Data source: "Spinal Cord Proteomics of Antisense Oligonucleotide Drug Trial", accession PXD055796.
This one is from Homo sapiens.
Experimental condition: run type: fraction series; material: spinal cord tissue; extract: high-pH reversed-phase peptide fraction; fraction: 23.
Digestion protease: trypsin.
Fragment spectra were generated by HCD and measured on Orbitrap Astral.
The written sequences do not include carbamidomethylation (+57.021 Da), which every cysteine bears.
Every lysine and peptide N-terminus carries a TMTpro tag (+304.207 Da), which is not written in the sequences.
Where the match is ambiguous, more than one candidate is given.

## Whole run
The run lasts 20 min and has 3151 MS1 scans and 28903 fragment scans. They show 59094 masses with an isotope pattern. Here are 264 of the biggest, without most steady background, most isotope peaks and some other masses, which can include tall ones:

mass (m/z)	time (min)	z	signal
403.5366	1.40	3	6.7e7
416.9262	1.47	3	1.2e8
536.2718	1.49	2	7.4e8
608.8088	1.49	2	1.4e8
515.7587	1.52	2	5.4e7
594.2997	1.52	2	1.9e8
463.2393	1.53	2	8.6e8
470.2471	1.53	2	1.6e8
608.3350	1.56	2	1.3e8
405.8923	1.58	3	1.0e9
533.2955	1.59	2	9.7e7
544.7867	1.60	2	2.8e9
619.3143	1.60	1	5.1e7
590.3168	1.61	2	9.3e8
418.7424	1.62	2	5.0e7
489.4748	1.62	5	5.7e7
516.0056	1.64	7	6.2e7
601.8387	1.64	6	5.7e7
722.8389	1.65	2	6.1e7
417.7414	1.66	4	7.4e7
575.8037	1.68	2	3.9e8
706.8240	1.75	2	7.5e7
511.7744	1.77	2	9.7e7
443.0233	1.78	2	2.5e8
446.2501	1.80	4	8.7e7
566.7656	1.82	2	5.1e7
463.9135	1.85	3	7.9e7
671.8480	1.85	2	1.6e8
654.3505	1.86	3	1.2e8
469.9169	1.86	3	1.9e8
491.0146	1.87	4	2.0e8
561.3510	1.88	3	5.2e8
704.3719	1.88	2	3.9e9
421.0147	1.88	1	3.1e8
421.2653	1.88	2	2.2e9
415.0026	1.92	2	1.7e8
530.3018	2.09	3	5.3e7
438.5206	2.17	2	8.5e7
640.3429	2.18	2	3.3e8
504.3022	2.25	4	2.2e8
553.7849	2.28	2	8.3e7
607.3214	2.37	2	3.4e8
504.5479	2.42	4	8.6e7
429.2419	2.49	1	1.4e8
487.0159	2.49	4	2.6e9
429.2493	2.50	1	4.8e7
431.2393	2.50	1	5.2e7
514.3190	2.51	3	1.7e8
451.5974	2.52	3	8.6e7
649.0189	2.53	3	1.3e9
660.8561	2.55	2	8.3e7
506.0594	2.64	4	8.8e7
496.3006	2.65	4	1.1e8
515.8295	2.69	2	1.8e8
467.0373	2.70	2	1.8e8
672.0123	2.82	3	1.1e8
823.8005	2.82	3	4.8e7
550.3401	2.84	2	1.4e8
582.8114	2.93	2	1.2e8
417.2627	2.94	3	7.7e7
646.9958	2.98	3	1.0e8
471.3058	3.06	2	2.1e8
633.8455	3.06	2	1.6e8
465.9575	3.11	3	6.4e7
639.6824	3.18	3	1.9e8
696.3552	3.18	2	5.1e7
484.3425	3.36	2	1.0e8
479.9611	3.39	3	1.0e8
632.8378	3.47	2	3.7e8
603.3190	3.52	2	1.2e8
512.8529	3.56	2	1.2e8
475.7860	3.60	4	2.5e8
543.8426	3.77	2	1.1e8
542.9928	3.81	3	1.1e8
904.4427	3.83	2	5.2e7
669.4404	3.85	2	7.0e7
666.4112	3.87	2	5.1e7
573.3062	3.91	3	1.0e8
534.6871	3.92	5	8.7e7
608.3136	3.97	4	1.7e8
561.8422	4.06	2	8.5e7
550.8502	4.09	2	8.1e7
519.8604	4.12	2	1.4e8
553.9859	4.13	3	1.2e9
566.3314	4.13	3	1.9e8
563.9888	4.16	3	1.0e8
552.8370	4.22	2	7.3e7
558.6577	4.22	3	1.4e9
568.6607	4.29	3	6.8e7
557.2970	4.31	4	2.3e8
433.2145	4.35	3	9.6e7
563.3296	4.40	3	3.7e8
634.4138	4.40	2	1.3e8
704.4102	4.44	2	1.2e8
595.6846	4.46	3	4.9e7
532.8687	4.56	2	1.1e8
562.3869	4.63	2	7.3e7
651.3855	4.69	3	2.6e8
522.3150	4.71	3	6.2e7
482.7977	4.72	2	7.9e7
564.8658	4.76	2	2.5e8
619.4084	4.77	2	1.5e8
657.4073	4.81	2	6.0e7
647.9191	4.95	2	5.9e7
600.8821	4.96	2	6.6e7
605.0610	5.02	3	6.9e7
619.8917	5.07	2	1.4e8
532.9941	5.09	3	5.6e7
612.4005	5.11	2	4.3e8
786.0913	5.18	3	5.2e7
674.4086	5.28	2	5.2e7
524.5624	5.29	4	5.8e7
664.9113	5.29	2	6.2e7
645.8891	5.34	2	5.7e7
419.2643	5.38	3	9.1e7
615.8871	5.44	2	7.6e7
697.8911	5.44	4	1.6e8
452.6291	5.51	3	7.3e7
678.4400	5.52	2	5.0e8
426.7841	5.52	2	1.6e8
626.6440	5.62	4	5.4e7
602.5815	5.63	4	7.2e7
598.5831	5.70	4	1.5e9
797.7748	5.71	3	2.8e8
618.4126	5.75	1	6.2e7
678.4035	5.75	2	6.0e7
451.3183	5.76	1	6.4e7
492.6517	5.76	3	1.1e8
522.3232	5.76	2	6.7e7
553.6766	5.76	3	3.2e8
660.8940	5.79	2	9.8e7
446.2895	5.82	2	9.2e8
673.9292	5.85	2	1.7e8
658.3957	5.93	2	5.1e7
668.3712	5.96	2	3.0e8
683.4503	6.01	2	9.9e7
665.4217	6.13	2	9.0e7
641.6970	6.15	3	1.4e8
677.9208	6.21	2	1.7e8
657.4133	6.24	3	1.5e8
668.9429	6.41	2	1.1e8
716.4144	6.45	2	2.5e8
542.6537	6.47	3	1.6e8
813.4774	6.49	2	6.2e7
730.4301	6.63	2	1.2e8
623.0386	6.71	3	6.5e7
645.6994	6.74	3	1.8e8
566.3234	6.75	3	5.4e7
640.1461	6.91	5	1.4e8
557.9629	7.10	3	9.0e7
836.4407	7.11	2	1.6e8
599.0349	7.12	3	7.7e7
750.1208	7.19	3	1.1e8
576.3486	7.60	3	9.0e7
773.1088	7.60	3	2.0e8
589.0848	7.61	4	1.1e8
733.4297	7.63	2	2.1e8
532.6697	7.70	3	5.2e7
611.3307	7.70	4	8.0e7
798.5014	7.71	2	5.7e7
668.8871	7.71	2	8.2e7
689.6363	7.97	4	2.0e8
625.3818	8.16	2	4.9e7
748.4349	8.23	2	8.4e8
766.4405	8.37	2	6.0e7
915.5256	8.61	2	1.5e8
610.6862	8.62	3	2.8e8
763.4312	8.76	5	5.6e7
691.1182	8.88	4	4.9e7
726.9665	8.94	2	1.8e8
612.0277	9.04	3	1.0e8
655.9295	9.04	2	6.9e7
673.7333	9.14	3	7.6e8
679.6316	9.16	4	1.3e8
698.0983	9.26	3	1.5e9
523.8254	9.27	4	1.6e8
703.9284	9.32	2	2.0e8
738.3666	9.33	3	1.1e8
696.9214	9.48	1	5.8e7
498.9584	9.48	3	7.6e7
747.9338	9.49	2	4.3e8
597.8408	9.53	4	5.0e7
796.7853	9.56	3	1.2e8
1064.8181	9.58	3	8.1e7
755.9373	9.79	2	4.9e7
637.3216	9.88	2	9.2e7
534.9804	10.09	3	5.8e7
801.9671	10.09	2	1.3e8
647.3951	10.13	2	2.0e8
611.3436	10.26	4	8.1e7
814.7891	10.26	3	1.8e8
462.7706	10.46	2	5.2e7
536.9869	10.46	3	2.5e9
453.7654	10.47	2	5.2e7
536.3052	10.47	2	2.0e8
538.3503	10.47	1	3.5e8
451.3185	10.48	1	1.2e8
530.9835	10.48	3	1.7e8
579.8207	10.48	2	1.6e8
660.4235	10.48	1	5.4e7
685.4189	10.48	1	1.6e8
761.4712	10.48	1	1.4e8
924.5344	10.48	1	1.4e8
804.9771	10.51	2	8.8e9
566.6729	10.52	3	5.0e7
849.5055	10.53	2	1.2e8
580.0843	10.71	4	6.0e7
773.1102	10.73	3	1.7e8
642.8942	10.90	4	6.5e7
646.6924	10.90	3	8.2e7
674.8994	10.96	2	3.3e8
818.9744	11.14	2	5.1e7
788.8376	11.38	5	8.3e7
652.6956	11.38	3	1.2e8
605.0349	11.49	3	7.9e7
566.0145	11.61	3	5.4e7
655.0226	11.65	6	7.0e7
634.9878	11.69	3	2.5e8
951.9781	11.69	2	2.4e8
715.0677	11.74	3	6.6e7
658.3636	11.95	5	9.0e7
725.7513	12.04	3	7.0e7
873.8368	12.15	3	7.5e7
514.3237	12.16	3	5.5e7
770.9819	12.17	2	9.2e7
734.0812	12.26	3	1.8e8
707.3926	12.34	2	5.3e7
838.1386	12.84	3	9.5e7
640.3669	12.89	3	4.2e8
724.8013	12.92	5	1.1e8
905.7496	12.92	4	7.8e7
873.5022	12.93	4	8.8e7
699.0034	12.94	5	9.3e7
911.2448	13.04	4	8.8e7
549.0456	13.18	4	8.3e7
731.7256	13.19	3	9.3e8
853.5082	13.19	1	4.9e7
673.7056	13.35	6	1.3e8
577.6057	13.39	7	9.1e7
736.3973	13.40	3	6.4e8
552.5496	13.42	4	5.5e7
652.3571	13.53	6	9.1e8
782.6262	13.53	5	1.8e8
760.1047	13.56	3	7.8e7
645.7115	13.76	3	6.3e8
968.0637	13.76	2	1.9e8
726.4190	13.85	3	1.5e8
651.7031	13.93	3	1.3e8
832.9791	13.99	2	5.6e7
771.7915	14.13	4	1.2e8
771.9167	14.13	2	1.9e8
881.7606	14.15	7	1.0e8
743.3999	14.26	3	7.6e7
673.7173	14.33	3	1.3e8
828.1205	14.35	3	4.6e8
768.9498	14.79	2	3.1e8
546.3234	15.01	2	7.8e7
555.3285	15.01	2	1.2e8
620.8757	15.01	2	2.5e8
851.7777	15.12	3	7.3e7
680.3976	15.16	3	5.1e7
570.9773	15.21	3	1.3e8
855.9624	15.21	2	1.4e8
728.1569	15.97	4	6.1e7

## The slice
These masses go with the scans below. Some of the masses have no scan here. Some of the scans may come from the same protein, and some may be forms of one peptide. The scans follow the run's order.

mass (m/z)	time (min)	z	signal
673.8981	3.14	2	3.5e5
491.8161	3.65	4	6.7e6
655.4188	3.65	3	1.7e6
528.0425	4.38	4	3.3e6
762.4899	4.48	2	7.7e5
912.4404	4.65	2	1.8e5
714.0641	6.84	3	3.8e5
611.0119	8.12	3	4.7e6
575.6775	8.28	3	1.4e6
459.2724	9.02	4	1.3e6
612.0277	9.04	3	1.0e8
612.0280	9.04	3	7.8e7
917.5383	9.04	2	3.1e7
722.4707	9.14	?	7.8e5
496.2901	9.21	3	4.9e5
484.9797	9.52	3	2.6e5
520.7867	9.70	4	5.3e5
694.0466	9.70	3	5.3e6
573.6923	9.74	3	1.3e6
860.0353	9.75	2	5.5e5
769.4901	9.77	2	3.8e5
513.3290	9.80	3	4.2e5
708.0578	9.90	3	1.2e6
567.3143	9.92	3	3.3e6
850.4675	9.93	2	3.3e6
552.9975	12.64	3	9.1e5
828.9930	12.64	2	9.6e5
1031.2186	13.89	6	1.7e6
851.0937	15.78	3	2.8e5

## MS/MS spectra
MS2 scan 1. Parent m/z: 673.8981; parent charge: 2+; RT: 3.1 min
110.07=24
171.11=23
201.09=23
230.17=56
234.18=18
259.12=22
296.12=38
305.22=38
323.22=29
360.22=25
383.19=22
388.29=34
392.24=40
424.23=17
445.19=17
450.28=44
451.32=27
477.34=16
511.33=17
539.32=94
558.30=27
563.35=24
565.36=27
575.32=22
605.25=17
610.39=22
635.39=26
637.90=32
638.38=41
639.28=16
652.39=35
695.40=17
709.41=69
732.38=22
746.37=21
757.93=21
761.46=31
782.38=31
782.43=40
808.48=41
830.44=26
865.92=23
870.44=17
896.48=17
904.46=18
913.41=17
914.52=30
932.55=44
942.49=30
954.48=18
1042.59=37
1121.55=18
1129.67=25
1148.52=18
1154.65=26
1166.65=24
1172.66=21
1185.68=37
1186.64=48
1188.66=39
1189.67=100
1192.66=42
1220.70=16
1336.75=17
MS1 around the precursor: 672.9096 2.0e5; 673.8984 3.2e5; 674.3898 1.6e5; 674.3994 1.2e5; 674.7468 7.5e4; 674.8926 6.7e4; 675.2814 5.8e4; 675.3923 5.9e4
Sequence: SFVGSNK
Assignment confidence: high
Source protein: Methylmalonate-semialdehyde/malonate-semialdehyde dehydrogenase [acylating], mitochondrial (ALDH6A1, Q02252)
What each peak is: 539.32 (b2) | 709.41 (y4) | 808.48 (y5) | 638.38 (b3) | 392.24 (b1) | 782.43 (b5) | 305.22 (cleaved tag) | 652.39 (y3) | 565.36 (y2) | 451.32 (y1) | 610.39 (a3) | 896.48 (b6) | 695.40 (b4)

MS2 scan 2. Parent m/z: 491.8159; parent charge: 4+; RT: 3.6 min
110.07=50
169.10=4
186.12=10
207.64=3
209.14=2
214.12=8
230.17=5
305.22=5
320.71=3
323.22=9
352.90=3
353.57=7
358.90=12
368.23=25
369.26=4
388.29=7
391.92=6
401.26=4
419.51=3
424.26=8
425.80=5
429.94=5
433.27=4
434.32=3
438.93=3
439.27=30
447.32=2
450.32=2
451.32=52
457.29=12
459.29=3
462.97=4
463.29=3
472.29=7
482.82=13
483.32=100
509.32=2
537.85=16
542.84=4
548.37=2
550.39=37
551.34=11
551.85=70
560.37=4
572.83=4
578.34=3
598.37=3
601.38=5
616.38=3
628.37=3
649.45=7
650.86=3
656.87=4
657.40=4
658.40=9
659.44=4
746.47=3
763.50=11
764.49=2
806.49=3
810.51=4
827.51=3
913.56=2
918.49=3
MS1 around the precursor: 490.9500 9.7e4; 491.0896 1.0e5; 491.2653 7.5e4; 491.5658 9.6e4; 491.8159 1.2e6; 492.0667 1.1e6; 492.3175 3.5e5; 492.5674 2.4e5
Sequence: KLDHVNVVK
Assignment confidence: high
Source protein: Calcium/calmodulin-dependent protein kinase kinase 1 (CAMKK1, Q8N5S9)
What each peak is: 483.32 (b3 2+) | 551.85 (b4 2+) | 451.32 (y1) | 110.07 (H immonium) | 550.39 (y2) | 439.27 (b6 3+) | 368.23 (b4 3+) | 763.50 (y4) | 186.12 (int. VN-CO) | 658.40 (b6 2+) | 214.12 (int. VN) | 472.29 (b7 3+) | 649.45 (y3) | 425.80 (b2 2+) | 601.38 (b5 2+) | 305.22 (cleaved tag) | 369.26 (b1 2+) | 542.84 (b4-H2O 2+) | 401.26 (b5 3+) | 746.47 (y4-NH3)

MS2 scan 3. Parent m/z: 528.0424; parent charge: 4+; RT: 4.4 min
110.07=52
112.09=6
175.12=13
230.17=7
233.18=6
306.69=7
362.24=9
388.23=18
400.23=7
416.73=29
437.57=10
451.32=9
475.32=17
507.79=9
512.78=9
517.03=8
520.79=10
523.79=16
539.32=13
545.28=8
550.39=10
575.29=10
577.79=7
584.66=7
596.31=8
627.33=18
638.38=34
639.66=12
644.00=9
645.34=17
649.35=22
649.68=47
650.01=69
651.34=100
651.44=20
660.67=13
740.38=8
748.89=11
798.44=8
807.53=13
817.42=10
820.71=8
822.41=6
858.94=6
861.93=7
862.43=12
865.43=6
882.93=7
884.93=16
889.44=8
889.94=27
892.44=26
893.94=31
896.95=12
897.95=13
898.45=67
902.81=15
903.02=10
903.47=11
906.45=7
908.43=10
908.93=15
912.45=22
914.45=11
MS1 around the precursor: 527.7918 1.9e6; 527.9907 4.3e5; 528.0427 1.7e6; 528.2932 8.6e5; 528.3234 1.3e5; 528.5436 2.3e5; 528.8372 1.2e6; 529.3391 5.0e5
Sequence: no confident match

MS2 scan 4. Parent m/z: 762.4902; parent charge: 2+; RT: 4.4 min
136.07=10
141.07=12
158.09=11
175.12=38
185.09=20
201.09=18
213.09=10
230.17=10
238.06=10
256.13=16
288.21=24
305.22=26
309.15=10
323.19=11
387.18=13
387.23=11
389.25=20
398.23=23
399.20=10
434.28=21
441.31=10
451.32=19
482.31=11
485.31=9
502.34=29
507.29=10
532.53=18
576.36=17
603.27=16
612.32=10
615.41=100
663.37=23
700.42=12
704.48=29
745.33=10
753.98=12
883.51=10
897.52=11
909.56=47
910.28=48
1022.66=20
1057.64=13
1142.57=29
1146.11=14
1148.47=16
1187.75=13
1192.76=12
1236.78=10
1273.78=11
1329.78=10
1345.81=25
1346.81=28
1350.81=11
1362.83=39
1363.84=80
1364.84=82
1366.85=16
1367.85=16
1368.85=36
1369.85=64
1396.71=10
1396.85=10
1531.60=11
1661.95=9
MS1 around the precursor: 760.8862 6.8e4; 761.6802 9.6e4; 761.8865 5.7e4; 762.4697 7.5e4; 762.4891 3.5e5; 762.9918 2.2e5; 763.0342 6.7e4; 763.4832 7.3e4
Sequence: KGDIITIR
Assignment confidence: high
Source protein: Myelin P2 protein (PMP2, P02689)
What each peak is: 615.41 (y5) | 909.56 (b3) | 175.12 (y1) | 502.34 (y4) | 305.22 (cleaved tag) | 288.21 (y2) | 1022.66 (b4) | 389.25 (y3) | 753.98 (parent-NH3 2+) | 158.09 (y1-NH3) | 441.31 (int. IITI) | 1236.78 (b6) | 485.31 (y4-NH3)

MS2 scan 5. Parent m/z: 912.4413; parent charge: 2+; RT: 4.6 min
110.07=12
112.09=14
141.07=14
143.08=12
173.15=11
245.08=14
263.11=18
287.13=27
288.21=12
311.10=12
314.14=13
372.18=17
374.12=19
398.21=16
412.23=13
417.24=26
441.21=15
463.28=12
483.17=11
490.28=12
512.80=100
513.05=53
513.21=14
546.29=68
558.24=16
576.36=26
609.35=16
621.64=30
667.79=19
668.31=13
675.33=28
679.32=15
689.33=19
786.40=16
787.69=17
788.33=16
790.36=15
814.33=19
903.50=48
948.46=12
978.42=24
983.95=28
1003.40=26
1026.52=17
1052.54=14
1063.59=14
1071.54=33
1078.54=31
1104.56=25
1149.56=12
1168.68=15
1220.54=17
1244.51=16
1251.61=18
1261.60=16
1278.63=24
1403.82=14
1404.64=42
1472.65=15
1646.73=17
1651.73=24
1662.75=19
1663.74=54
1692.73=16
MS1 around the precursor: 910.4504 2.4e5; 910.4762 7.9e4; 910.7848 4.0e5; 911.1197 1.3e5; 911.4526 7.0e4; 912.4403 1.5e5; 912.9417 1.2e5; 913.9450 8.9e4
Sequence: DAINQGMDEELER
Assignment confidence: high
Source protein: Pyruvate dehydrogenase E1 component subunit beta, mitochondrial (PDHB, P11177)
What each peak is: 546.29 (y4) | 903.50 (b6) | 1404.64 (y12) | 675.33 (y5) | 287.13 (y2-NH3) | 417.24 (y3) | 576.36 (a3) | 978.42 (y8) | 374.12 (int. DEE) | 372.18 (int. EEL) | 1220.54 (y10) | 790.36 (y6) | 112.09 (R-NH3 immonium) | 1149.56 (b8) | 463.28 (a2)

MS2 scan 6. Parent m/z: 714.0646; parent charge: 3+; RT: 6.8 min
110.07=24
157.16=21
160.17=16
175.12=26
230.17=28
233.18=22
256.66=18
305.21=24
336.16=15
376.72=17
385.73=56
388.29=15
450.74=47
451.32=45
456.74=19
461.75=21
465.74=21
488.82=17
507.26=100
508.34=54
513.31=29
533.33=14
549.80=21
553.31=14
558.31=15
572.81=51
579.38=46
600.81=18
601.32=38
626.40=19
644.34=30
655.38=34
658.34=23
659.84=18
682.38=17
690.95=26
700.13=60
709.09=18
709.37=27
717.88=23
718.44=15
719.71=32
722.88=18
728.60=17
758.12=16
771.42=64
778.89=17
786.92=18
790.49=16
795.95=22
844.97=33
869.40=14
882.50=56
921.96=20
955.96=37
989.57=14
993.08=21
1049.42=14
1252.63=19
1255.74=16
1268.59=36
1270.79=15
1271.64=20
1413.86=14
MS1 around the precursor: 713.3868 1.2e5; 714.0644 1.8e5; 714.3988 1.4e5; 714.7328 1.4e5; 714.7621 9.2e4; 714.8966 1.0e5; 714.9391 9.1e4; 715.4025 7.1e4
Sequence: AHLGSCTLGNFVAGK
Assignment confidence: high
Source protein: Zinc finger protein 512 (ZNF512, Q96ME7)
What each peak is: 507.26 (b7-H2O 2+) | 385.73 (b5 2+) | 508.34 (y2) | 572.81 (b8 2+) | 579.38 (y3) | 451.32 (y1) | 601.32 (b9 2+) | 513.31 (b2) | 305.21 (cleaved tag) | 110.07 (H immonium) | 658.34 (b10 2+) | 465.74 (b6 2+) | 626.40 (b3) | 456.74 (b6-H2O 2+) | 722.88 (b11-H2O 2+) | 376.72 (b5-H2O 2+)

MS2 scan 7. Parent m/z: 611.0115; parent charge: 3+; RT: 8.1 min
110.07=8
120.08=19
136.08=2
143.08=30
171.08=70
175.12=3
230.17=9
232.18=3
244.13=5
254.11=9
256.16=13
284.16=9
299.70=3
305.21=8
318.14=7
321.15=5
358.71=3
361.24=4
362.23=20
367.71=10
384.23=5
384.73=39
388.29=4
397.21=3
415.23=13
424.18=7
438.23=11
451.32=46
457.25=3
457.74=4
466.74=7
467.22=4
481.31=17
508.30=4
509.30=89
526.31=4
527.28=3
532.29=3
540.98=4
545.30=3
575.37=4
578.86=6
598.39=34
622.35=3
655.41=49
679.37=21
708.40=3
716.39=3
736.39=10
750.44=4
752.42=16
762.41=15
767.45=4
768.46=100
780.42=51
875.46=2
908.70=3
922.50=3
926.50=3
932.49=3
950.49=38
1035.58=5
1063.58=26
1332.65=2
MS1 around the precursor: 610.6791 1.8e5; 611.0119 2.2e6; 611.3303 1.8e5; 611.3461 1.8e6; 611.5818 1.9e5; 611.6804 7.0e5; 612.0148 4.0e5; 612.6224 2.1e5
Sequence: GFP[+15.9949]GTP[+15.9949]GLP[+15.9949]GFK
Assignment confidence: medium
Source protein: Collagen alpha-2(I) chain (COL1A2, P08123), if the peptide is right
What each peak is: 768.46 (y4) | 509.30 (b2) | 171.08 (int. P[+15.9949]G) | 780.42 (b5) | 655.41 (y3) | 451.32 (y1) | 384.73 (y4 2+) | 950.49 (b7) | 598.39 (y2) | 143.08 (int. P[+15.9949]G-CO) | 1063.58 (b8) | 679.37 (b4) | 362.23 (b1) | 120.08 (F immonium) | 481.31 (a2) | 752.42 (a5) | 762.41 (b5-H2O) | 284.16 (int. P[+15.9949]GL) | 305.21 (cleaved tag) | 318.14 (int. FP[+15.9949]G) | 1035.58 (a8) | 750.44 (y4-H2O) | 526.31 (y7 2+) | 922.50 (a7) | 622.35 (b3) | 397.21 (int. P[+15.9949]GLP[+15.9949]) | 299.70 (y2 2+) | 932.49 (b7-H2O) | 875.46 (b6-H2O)

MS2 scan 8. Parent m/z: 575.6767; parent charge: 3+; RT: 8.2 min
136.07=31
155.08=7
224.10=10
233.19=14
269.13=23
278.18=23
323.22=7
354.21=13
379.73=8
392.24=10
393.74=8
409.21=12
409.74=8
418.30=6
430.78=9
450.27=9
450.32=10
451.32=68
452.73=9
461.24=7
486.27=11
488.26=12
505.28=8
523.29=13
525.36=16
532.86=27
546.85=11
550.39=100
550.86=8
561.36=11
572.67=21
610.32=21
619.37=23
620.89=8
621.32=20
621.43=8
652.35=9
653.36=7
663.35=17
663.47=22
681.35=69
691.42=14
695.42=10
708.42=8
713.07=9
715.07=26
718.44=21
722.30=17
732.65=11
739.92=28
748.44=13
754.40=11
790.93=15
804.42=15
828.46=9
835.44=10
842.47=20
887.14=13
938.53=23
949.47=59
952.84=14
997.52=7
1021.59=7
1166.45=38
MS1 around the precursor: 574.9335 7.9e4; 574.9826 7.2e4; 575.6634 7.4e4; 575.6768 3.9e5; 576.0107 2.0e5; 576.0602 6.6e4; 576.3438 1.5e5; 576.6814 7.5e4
Sequence: SMSAPGNLLVK
Assignment confidence: high
Source protein: Calcium/calmodulin-dependent protein kinase kinase 1 (CAMKK1, Q8N5S9)
What each peak is: 550.39 (y2) | 681.35 (b4) | 451.32 (y1) | 949.47 (b7) | 269.13 (int. PGN) | 663.47 (y3) | 610.32 (b3) | 663.35 (b4-H2O) | 523.29 (b2) | 392.24 (b1) | 835.44 (b6) | 505.28 (b2-H2O) | 653.36 (a4)

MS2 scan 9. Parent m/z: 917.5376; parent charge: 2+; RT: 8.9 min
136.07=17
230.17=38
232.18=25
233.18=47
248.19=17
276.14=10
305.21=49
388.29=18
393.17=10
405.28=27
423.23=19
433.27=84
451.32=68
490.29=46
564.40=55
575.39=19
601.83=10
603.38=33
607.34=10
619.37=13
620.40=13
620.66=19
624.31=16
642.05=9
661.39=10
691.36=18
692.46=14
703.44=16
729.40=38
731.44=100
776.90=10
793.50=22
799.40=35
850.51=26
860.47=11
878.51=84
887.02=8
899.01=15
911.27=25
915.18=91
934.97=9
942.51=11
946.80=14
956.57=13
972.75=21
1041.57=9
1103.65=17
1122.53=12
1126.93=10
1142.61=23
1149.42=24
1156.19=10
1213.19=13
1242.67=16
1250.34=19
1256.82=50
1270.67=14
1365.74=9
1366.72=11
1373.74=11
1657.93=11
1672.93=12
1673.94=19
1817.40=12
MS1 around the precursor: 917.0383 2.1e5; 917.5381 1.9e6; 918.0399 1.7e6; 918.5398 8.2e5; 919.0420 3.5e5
Sequence: QGIQFYTQLK
Assignment confidence: high
Source protein: Methylmalonate-semialdehyde/malonate-semialdehyde dehydrogenase [acylating], mitochondrial (ALDH6A1, Q02252)
What each peak is: 731.44 (b4) | 433.27 (b1) | 878.51 (b5) | 451.32 (y1) | 564.40 (y2) | 305.21 (cleaved tag) | 490.29 (b2) | 603.38 (b3) | 405.28 (a1) | 850.51 (a5) | 1142.61 (b7) | 793.50 (y4) | 575.39 (a3) | 136.07 (Y immonium) | 703.44 (a4) | 1242.67 (a8) | 1270.67 (b8) | 692.46 (y3) | 956.57 (y5) | 607.34 (y7-H2O 2+) | 393.17 (int. YTQ) | 1041.57 (b6) | 1365.74 (b9-H2O)

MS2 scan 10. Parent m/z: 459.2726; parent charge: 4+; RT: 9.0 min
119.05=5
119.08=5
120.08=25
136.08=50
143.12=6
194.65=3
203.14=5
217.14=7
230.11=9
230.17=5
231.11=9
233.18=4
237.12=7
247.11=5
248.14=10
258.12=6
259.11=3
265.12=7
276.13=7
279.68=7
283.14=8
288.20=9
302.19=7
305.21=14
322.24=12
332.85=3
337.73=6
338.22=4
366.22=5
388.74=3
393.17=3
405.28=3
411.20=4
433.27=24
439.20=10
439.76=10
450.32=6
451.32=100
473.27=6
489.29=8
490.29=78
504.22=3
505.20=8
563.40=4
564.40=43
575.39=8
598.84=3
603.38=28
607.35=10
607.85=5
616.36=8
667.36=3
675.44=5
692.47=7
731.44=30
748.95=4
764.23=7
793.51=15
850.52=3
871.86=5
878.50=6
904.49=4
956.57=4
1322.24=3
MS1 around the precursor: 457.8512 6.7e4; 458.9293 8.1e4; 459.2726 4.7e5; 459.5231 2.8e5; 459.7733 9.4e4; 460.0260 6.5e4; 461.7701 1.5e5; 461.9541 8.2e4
Same neutral mass as scan 9, in a different charge state and at about the same time. Recurring here: scan 9's b3, b4, b5, y1, y2, y3, y4 and y5.
Sequence: QGIQFYTQLK
Assignment confidence: high
Source protein: Methylmalonate-semialdehyde/malonate-semialdehyde dehydrogenase [acylating], mitochondrial (ALDH6A1, Q02252)
What each peak is: 451.32 (y1) | 490.29 (b2) | 136.08 (Y immonium) | 564.40 (y2) | 731.44 (b4) | 603.38 (b3) | 120.08 (F immonium) | 433.27 (b1) | 793.51 (y4) | 305.21 (cleaved tag) | 607.35 (y7-H2O 2+) | 248.14 (int. QF-CO) | 439.20 (int. QFY) | 230.11 (int. TQ) | 616.36 (y7 2+) | 575.39 (a3) | 265.12 (int. YT) | 237.12 (int. YT-CO) | 276.13 (int. QF) | 692.47 (y3) | 878.50 (b5) | 473.27 (b2-NH3) | 675.44 (y3-NH3) | 607.85 (y7-NH3 2+) | 247.11 (int. YT-H2O) | 338.22 (y3-NH3 2+) | 956.57 (y5) | 388.74 (y4-NH3 2+) | 393.17 (int. YTQ) | 405.28 (a1)

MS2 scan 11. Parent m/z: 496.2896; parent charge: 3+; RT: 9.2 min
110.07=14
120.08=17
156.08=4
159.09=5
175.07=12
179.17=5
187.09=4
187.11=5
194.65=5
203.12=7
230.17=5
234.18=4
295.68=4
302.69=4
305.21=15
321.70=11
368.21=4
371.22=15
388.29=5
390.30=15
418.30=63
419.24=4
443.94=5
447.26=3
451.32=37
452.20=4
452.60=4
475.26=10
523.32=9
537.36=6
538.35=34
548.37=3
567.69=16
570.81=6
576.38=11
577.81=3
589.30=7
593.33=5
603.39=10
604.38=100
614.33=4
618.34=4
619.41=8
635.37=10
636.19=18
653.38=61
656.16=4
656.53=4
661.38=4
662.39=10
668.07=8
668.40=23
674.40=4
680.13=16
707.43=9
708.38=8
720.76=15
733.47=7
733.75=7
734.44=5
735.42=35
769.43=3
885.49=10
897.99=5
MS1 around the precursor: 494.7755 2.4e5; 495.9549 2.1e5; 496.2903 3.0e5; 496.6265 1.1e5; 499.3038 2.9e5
Sequence: IWMVDSK
Assignment confidence: high
Source protein: NADP-dependent malic enzyme, mitochondrial (ME3, Q16798)
What each peak is: 604.38 (b2) | 418.30 (b1) | 653.38 (y3) | 451.32 (y1) | 735.42 (b3) | 538.35 (y2) | 390.30 (a1) | 305.21 (cleaved tag) | 576.38 (a2) | 635.37 (y3-H2O) | 707.43 (a3) | 734.44 (y4-H2O) | 159.09 (W immonium) | 368.21 (y4-NH3 2+)

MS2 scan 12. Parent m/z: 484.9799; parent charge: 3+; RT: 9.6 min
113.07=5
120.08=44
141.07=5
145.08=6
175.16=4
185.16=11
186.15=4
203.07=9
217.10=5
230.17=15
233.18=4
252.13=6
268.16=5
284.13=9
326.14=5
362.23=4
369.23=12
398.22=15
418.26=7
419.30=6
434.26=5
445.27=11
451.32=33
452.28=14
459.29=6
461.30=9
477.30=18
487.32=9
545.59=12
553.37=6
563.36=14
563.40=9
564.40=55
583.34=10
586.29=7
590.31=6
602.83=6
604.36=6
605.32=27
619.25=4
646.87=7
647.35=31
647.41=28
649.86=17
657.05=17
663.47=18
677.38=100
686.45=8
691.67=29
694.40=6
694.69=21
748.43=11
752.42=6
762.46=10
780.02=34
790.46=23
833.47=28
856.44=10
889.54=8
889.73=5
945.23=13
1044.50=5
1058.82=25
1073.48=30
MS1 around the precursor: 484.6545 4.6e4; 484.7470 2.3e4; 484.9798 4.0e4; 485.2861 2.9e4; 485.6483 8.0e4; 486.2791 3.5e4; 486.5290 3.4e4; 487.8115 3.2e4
Sequence: GISDLVLK
Assignment confidence: fairly high
Source protein: ATP-binding cassette sub-family D member 3 (ABCD3, P28288)
What each peak is: 677.38 (b4) | 564.40 (y2) | 451.32 (y1) | 790.46 (b5) | 663.47 (y3) | 762.46 (a5) | 362.23 (b1)

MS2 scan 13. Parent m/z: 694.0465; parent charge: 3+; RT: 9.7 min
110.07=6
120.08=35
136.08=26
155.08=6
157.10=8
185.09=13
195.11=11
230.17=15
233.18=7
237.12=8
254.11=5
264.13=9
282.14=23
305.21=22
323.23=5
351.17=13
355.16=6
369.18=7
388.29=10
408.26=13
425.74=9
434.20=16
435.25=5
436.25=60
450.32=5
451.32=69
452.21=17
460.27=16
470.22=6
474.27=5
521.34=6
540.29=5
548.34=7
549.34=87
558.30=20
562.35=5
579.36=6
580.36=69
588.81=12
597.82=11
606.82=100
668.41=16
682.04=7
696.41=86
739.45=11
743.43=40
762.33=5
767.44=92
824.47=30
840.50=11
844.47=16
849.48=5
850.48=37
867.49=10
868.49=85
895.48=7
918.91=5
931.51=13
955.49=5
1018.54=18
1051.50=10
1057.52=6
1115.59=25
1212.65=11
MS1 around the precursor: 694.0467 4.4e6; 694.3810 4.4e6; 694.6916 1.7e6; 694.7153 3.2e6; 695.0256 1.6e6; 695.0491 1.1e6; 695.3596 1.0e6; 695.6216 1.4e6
Sequence: MLFATPPSSTYEK
Assignment confidence: high
Source protein: Regulator of microtubule dynamics protein 1 (RMDN1, Q96DB5)
What each peak is: 606.82 (y8 2+) | 767.44 (b4) | 549.34 (b2) | 696.41 (b3) | 868.49 (b5) | 580.36 (y2) | 451.32 (y1) | 436.25 (b1) | 743.43 (y3) | 850.48 (b5-H2O) | 120.08 (F immonium) | 136.08 (Y immonium) | 1115.59 (y7) | 282.14 (int. PPS) | 305.21 (cleaved tag) | 558.30 (y7 2+) | 1018.54 (y6) | 668.41 (a3) | 844.47 (y4) | 185.09 (int. PS) | 931.51 (y5) | 408.26 (a1) | 1212.65 (y8) | 597.82 (y8-H2O 2+) | 195.11 (int. PP) | 739.45 (a4) | 840.50 (a5) | 264.13 (int. PPS-H2O) | 157.10 (int. PS-CO) | 369.18 (int. PPSS) | 521.34 (a2) | 470.22 (int. PPSST) | 562.35 (y2-H2O)

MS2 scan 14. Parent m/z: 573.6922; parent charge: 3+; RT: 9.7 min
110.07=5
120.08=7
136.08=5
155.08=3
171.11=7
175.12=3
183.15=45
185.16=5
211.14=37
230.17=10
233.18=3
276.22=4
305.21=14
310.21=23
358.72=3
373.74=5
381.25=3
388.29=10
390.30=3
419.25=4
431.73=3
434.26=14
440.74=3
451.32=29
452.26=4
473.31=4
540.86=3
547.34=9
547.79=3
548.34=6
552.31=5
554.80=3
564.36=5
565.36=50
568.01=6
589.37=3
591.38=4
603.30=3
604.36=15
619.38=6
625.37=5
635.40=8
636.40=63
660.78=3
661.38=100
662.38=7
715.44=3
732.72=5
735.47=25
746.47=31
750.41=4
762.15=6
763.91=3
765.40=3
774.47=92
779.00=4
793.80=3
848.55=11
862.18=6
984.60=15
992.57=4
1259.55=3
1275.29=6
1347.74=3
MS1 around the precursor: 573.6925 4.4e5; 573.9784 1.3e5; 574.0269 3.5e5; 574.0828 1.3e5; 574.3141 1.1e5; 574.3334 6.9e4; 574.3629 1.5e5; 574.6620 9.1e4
Sequence: ELGGIPIVANK
Assignment confidence: high
Source protein: Armadillo repeat-containing protein 10 (ARMC10, Q8N2F6)
What each peak is: 661.38 (b4) | 774.47 (b5) | 636.40 (y3) | 565.36 (y2) | 183.15 (int. IP-CO) | 211.14 (int. IP) | 451.32 (y1) | 735.47 (y4) | 310.21 (int. PIV) | 604.36 (b3) | 984.60 (b7) | 305.21 (cleaved tag) | 434.26 (b1) | 848.55 (y5) | 547.34 (b2) | 171.11 (int. LG) | 619.38 (y3-NH3) | 568.01 (parent-NH3 3+) | 548.34 (y2-NH3) | 381.25 (int. GIPI)

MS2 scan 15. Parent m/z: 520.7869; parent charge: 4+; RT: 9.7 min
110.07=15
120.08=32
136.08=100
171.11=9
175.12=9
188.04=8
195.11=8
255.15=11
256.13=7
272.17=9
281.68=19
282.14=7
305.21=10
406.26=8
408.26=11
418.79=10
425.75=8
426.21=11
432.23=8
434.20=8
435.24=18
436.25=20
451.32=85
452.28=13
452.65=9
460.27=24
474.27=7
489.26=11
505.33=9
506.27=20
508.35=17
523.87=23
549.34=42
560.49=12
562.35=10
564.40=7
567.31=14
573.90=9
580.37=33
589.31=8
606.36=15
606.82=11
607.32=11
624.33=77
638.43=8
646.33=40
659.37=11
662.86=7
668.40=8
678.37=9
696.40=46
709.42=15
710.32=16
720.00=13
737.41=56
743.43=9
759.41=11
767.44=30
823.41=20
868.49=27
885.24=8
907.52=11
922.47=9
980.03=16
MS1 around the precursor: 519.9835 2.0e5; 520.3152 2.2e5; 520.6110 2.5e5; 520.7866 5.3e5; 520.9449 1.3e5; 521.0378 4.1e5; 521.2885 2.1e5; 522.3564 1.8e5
The same neutral mass as scan 13, in a different charge state and at about the same time. Shared peaks include that scan's b2, b3, b4, b5, y1, y2, y3 and y8 2+.
Sequence: MLFATPPSSTYEK
Assignment confidence: high
Source protein: Regulator of microtubule dynamics protein 1 (RMDN1, Q96DB5)
What each peak is: 136.08 (Y immonium) | 451.32 (y1) | 696.40 (b3) | 549.34 (b2) | 580.37 (y2) | 120.08 (F immonium) | 767.44 (b4) | 868.49 (b5) | 436.25 (b1) | 281.68 (y2-H2O 2+) | 607.32 (y8 2+ iso1) | 408.26 (a1) | 606.82 (y8 2+) | 562.35 (y2-H2O) | 305.21 (cleaved tag) | 743.43 (y3) | 668.40 (a3) | 195.11 (int. PP) | 282.14 (int. PPS)

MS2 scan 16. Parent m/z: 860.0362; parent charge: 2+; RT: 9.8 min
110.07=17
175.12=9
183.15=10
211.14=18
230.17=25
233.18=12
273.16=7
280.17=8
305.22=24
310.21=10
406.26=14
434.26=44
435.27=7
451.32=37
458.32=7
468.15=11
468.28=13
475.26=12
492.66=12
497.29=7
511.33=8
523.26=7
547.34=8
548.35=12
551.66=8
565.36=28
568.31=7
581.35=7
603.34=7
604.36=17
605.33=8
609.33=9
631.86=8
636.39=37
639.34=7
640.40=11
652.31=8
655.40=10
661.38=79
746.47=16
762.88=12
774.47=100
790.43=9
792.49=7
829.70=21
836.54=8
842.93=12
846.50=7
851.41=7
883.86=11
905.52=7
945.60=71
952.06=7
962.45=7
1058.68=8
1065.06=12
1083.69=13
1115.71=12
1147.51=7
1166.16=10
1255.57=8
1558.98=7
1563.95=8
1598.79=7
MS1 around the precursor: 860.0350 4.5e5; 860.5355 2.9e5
Same neutral mass as scan 14, at another charge and at about the same time. Recurring here: that scan's b1, b2, b3, b4, b5, y1, y2 and y3.
Sequence: ELGGIPIVANK
Assignment confidence: high
Source protein: Armadillo repeat-containing protein 10 (ARMC10, Q8N2F6)
What each peak is: 774.47 (b5) | 661.38 (b4) | 945.60 (y6) | 434.26 (b1) | 451.32 (y1) | 636.39 (y3) | 565.36 (y2) | 211.14 (int. IP) | 604.36 (b3) | 746.47 (a5) | 406.26 (a1) | 1083.69 (b8) | 1115.71 (y8) | 183.15 (int. IP-CO) | 310.21 (int. PIV) | 547.34 (b2) | 1058.68 (y7)

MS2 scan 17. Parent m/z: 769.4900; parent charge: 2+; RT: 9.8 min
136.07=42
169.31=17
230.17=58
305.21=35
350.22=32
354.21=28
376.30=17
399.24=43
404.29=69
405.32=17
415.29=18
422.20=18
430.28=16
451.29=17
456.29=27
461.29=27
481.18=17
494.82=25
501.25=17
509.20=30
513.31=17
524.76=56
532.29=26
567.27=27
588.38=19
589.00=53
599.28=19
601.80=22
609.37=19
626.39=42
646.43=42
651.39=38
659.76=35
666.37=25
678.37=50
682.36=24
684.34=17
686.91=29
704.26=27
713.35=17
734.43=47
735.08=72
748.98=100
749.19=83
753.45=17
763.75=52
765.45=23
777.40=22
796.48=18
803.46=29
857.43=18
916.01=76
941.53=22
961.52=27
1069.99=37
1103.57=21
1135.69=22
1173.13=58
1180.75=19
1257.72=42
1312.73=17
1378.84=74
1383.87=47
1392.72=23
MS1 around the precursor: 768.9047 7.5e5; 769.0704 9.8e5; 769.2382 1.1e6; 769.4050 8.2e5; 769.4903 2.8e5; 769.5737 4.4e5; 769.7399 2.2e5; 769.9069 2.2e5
Sequence: VLQPAVPVAALR
Assignment confidence: fairly high
Source protein: F-box/LRR-repeat protein 8 (FBXL8, Q96CD0)
What each peak is: 404.29 (b1) | 626.39 (y6) | 305.21 (cleaved tag) | 609.37 (y6-NH3) | 796.48 (b5-NH3) | 430.28 (y4)

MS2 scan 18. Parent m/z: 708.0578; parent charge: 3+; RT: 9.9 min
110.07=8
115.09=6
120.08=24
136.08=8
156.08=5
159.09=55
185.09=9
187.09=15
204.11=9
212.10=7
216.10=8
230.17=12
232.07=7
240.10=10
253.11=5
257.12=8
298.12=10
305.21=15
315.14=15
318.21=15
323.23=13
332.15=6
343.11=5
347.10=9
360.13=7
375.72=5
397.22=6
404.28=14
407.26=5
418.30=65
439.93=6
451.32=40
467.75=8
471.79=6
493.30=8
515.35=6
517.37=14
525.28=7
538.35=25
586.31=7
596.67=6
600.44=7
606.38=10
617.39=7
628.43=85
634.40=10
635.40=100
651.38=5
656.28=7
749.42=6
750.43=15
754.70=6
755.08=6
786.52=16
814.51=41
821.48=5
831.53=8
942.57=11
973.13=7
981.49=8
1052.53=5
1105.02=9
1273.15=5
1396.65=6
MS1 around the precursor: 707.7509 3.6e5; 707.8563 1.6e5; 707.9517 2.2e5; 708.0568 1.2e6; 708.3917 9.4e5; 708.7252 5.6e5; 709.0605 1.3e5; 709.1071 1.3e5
Sequence: LPLWQQACADPSK
Assignment confidence: high
Source protein: BAR/IMD domain-containing adapter protein 2 (BAIAP2, Q9UQB8)
What each peak is: 635.40 (y3) | 628.43 (b3) | 418.30 (b1) | 159.09 (W immonium) | 814.51 (b4) | 451.32 (y1) | 538.35 (y2) | 786.52 (a4) | 305.21 (cleaved tag) | 750.43 (y4) | 315.14 (int. WQ) | 318.21 (y3 2+) | 942.57 (b5) | 185.09 (int. PS) | 347.10 (int. CAD) | 257.12 (int. QQ) | 981.49 (y6) | 617.39 (y3-H2O) | 360.13 (int. QAC) | 600.44 (a3) | 525.28 (int. PLWQ) | 232.07 (int. AC) | 397.22 (int. PLW) | 515.35 (b2) | 821.48 (y5) | 1052.53 (y7) | 375.72 (y4 2+)

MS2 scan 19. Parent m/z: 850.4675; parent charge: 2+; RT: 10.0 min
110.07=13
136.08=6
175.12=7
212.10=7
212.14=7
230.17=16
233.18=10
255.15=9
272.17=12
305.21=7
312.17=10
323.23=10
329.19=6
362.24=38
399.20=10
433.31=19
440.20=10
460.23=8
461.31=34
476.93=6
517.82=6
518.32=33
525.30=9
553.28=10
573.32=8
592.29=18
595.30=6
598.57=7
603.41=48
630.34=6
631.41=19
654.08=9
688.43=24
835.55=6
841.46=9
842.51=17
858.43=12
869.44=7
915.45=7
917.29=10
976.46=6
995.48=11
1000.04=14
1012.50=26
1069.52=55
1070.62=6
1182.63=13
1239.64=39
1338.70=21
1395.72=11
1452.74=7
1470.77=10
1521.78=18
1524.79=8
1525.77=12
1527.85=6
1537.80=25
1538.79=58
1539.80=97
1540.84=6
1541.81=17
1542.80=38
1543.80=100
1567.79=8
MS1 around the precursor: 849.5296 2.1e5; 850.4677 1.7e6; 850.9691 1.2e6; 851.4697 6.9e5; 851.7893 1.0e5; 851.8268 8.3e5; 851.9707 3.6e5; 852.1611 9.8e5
Sequence: GVGLGPGPMGLMGPR
Assignment confidence: high
Source protein: Collagen alpha-2(I) chain (COL1A2, P08123)
What each peak is: 1069.52 (y11) | 603.41 (a4) | 1239.64 (y13) | 362.24 (b1) | 461.31 (b2) | 518.32 (b3) | 1012.50 (y10) | 688.43 (b5) | 1338.70 (y14) | 631.41 (b4) | 433.31 (a2) | 842.51 (b7) | 1182.63 (y12) | 858.43 (y8) | 272.17 (y2) | 995.48 (y10-NH3) | 399.20 (int. PMGL) | 312.17 (y3-NH3) | 553.28 (int. PGPMGL) | 255.15 (y2-NH3) | 841.46 (parent-H2O 2+) | 460.23 (y4) | 573.32 (y5) | 305.21 (cleaved tag) | 175.12 (y1) | 212.10 (int. GPG) | 915.45 (y9) | 630.34 (y6) | 1070.62 (b9) | 329.19 (y3)

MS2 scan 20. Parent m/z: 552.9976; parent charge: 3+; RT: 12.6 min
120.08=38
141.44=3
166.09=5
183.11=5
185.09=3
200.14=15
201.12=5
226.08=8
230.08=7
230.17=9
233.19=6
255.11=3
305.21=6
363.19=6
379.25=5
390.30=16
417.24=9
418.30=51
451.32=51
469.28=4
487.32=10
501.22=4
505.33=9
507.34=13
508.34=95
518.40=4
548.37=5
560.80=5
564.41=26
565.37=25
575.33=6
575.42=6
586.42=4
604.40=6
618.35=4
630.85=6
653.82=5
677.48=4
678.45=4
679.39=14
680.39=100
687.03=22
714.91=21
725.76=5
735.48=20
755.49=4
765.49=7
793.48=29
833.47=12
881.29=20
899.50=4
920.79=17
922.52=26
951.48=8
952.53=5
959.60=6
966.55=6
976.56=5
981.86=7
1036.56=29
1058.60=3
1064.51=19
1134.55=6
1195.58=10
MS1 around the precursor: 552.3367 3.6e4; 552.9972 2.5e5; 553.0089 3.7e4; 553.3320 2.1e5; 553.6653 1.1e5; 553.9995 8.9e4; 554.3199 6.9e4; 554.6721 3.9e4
Sequence: IFDLENLGK
Assignment confidence: high
Source protein: Aspartoacylase (ASPA, P45381)
What each peak is: 680.39 (b3) | 508.34 (y2) | 451.32 (y1) | 418.30 (b1) | 120.08 (F immonium) | 793.48 (b4) | 1036.56 (b6) | 922.52 (b5) | 565.37 (b2) | 735.48 (y4) | 390.30 (a1) | 765.49 (a4) | 305.21 (cleaved tag) | 959.60 (y6-H2O) | 604.40 (y3-NH3)

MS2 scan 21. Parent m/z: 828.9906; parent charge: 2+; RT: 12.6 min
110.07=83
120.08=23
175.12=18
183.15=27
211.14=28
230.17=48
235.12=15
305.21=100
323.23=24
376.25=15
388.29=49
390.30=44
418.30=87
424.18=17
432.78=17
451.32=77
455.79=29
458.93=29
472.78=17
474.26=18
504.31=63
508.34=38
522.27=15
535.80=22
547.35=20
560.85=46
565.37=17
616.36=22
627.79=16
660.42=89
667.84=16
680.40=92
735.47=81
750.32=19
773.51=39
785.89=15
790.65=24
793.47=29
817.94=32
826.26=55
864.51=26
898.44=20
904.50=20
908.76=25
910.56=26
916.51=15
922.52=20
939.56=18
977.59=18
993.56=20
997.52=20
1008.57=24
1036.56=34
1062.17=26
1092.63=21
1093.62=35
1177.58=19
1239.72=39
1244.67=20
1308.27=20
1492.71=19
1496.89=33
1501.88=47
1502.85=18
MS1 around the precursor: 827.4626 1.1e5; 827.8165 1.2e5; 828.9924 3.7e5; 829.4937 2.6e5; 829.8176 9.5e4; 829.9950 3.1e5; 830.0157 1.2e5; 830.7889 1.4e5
Same neutral mass as scan 20, at another charge and at about the same time. Recurring here: scan 20's b2, b3, b4, b5, b6, y1, y2 and y4.
Sequence: IFDLENLGK
Assignment confidence: high
Source protein: Aspartoacylase (ASPA, P45381)
What each peak is: 305.21 (cleaved tag) | 680.40 (b3) | 418.30 (b1) | 735.47 (y4) | 451.32 (y1) | 390.30 (a1) | 508.34 (y2) | 1036.56 (b6) | 793.47 (b4) | 864.51 (y5) | 1008.57 (a6) | 120.08 (F immonium) | 1092.63 (y7) | 547.35 (b2-H2O) | 922.52 (b5) | 904.50 (b5-H2O) | 977.59 (y6) | 565.37 (b2)

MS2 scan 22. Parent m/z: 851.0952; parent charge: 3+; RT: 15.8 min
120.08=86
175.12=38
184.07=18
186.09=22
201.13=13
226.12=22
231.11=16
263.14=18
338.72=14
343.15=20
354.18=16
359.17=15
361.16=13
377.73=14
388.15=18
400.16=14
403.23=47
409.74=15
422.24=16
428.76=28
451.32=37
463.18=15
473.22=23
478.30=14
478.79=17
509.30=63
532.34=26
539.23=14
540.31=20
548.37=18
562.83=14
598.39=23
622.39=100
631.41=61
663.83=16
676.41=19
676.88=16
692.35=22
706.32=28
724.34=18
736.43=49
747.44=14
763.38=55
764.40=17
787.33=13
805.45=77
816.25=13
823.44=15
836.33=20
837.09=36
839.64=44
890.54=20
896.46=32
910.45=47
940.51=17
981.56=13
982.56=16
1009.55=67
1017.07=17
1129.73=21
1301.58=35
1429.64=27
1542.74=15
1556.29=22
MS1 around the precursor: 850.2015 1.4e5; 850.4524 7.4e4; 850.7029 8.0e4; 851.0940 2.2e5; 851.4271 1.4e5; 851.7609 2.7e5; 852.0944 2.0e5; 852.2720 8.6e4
Sequence: FGINCLIQFEDFANANAFR
Assignment confidence: high
Source protein: NADP-dependent malic enzyme, mitochondrial (ME3, Q16798)
What each peak is: 622.39 (b3) | 120.08 (F immonium) | 1009.55 (b6) | 509.30 (b2) | 763.38 (y7) | 736.43 (b4) | 910.45 (y8) | 175.12 (y1) | 1301.58 (y11) | 896.46 (b5) | 706.32 (y12-H2O 2+) | 1429.64 (y12) | 692.35 (y6) | 463.18 (int. EDFA) | 1542.74 (y13)

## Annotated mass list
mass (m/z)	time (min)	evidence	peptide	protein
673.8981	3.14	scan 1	SFVGSNK	ALDH6A1
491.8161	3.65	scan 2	KLDHVNVVK	CAMKK1
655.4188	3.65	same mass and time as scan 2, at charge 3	KLDHVNVVK	CAMKK1
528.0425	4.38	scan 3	unknown	-
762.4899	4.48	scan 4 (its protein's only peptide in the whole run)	KGDIITIR	PMP2 (rests on one peptide)
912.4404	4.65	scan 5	DAINQGMDEELER	PDHB
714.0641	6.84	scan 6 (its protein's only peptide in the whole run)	AHLGSCTLGNFVAGK	ZNF512 (rests on one peptide)
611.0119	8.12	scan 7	GFP[+15.9949]GTP[+15.9949]GLP[+15.9949]GFK (uncertain)	COL1A2, if the peptide is right
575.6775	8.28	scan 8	SMSAPGNLLVK	CAMKK1
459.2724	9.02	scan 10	QGIQFYTQLK	ALDH6A1
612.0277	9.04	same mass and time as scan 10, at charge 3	QGIQFYTQLK	ALDH6A1
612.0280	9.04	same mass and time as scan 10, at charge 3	QGIQFYTQLK	ALDH6A1
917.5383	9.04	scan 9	QGIQFYTQLK	ALDH6A1
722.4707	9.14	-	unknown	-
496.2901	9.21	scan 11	IWMVDSK	ME3
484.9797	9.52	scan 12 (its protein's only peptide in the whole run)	GISDLVLK	ABCD3 (rests on one peptide)
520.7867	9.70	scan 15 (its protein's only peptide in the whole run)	MLFATPPSSTYEK	RMDN1 (rests on one peptide)
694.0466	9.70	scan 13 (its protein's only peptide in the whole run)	MLFATPPSSTYEK	RMDN1 (rests on one peptide)
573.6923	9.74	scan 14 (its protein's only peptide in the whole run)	ELGGIPIVANK	ARMC10 (rests on one peptide)
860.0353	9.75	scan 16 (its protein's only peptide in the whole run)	ELGGIPIVANK	ARMC10 (rests on one peptide)
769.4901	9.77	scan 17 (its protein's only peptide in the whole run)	VLQPAVPVAALR	FBXL8 (rests on one peptide)
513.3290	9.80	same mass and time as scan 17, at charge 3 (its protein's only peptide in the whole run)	VLQPAVPVAALR	FBXL8 (rests on one peptide)
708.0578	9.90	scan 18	LPLWQQACADPSK	BAIAP2
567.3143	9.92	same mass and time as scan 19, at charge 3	GVGLGPGPMGLMGPR	COL1A2
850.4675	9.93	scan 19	GVGLGPGPMGLMGPR	COL1A2
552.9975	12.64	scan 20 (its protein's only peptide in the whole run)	IFDLENLGK	ASPA (rests on one peptide)
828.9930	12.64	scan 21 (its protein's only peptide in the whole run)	IFDLENLGK	ASPA (rests on one peptide)
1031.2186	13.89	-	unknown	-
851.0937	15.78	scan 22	FGINCLIQFEDFANANAFR	ME3

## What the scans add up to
- Scans 1, 9 and 10: 2 peptides of Methylmalonate-semialdehyde/malonate-semialdehyde dehydrogenase [acylating], mitochondrial (ALDH6A1, Q02252). These scans cover residues 258-264 and 501-510 of its 535 residues.
- Scans 2 and 8: 2 peptides of Calcium/calmodulin-dependent protein kinase kinase 1 (CAMKK1, Q8N5S9). These scans cover residues 205-213 and 473-483 of its 505 residues.
- Scans 11 and 22: 2 peptides of NADP-dependent malic enzyme, mitochondrial (ME3, Q16798). These scans cover residues 271-289 and 366-372 of its 604 residues.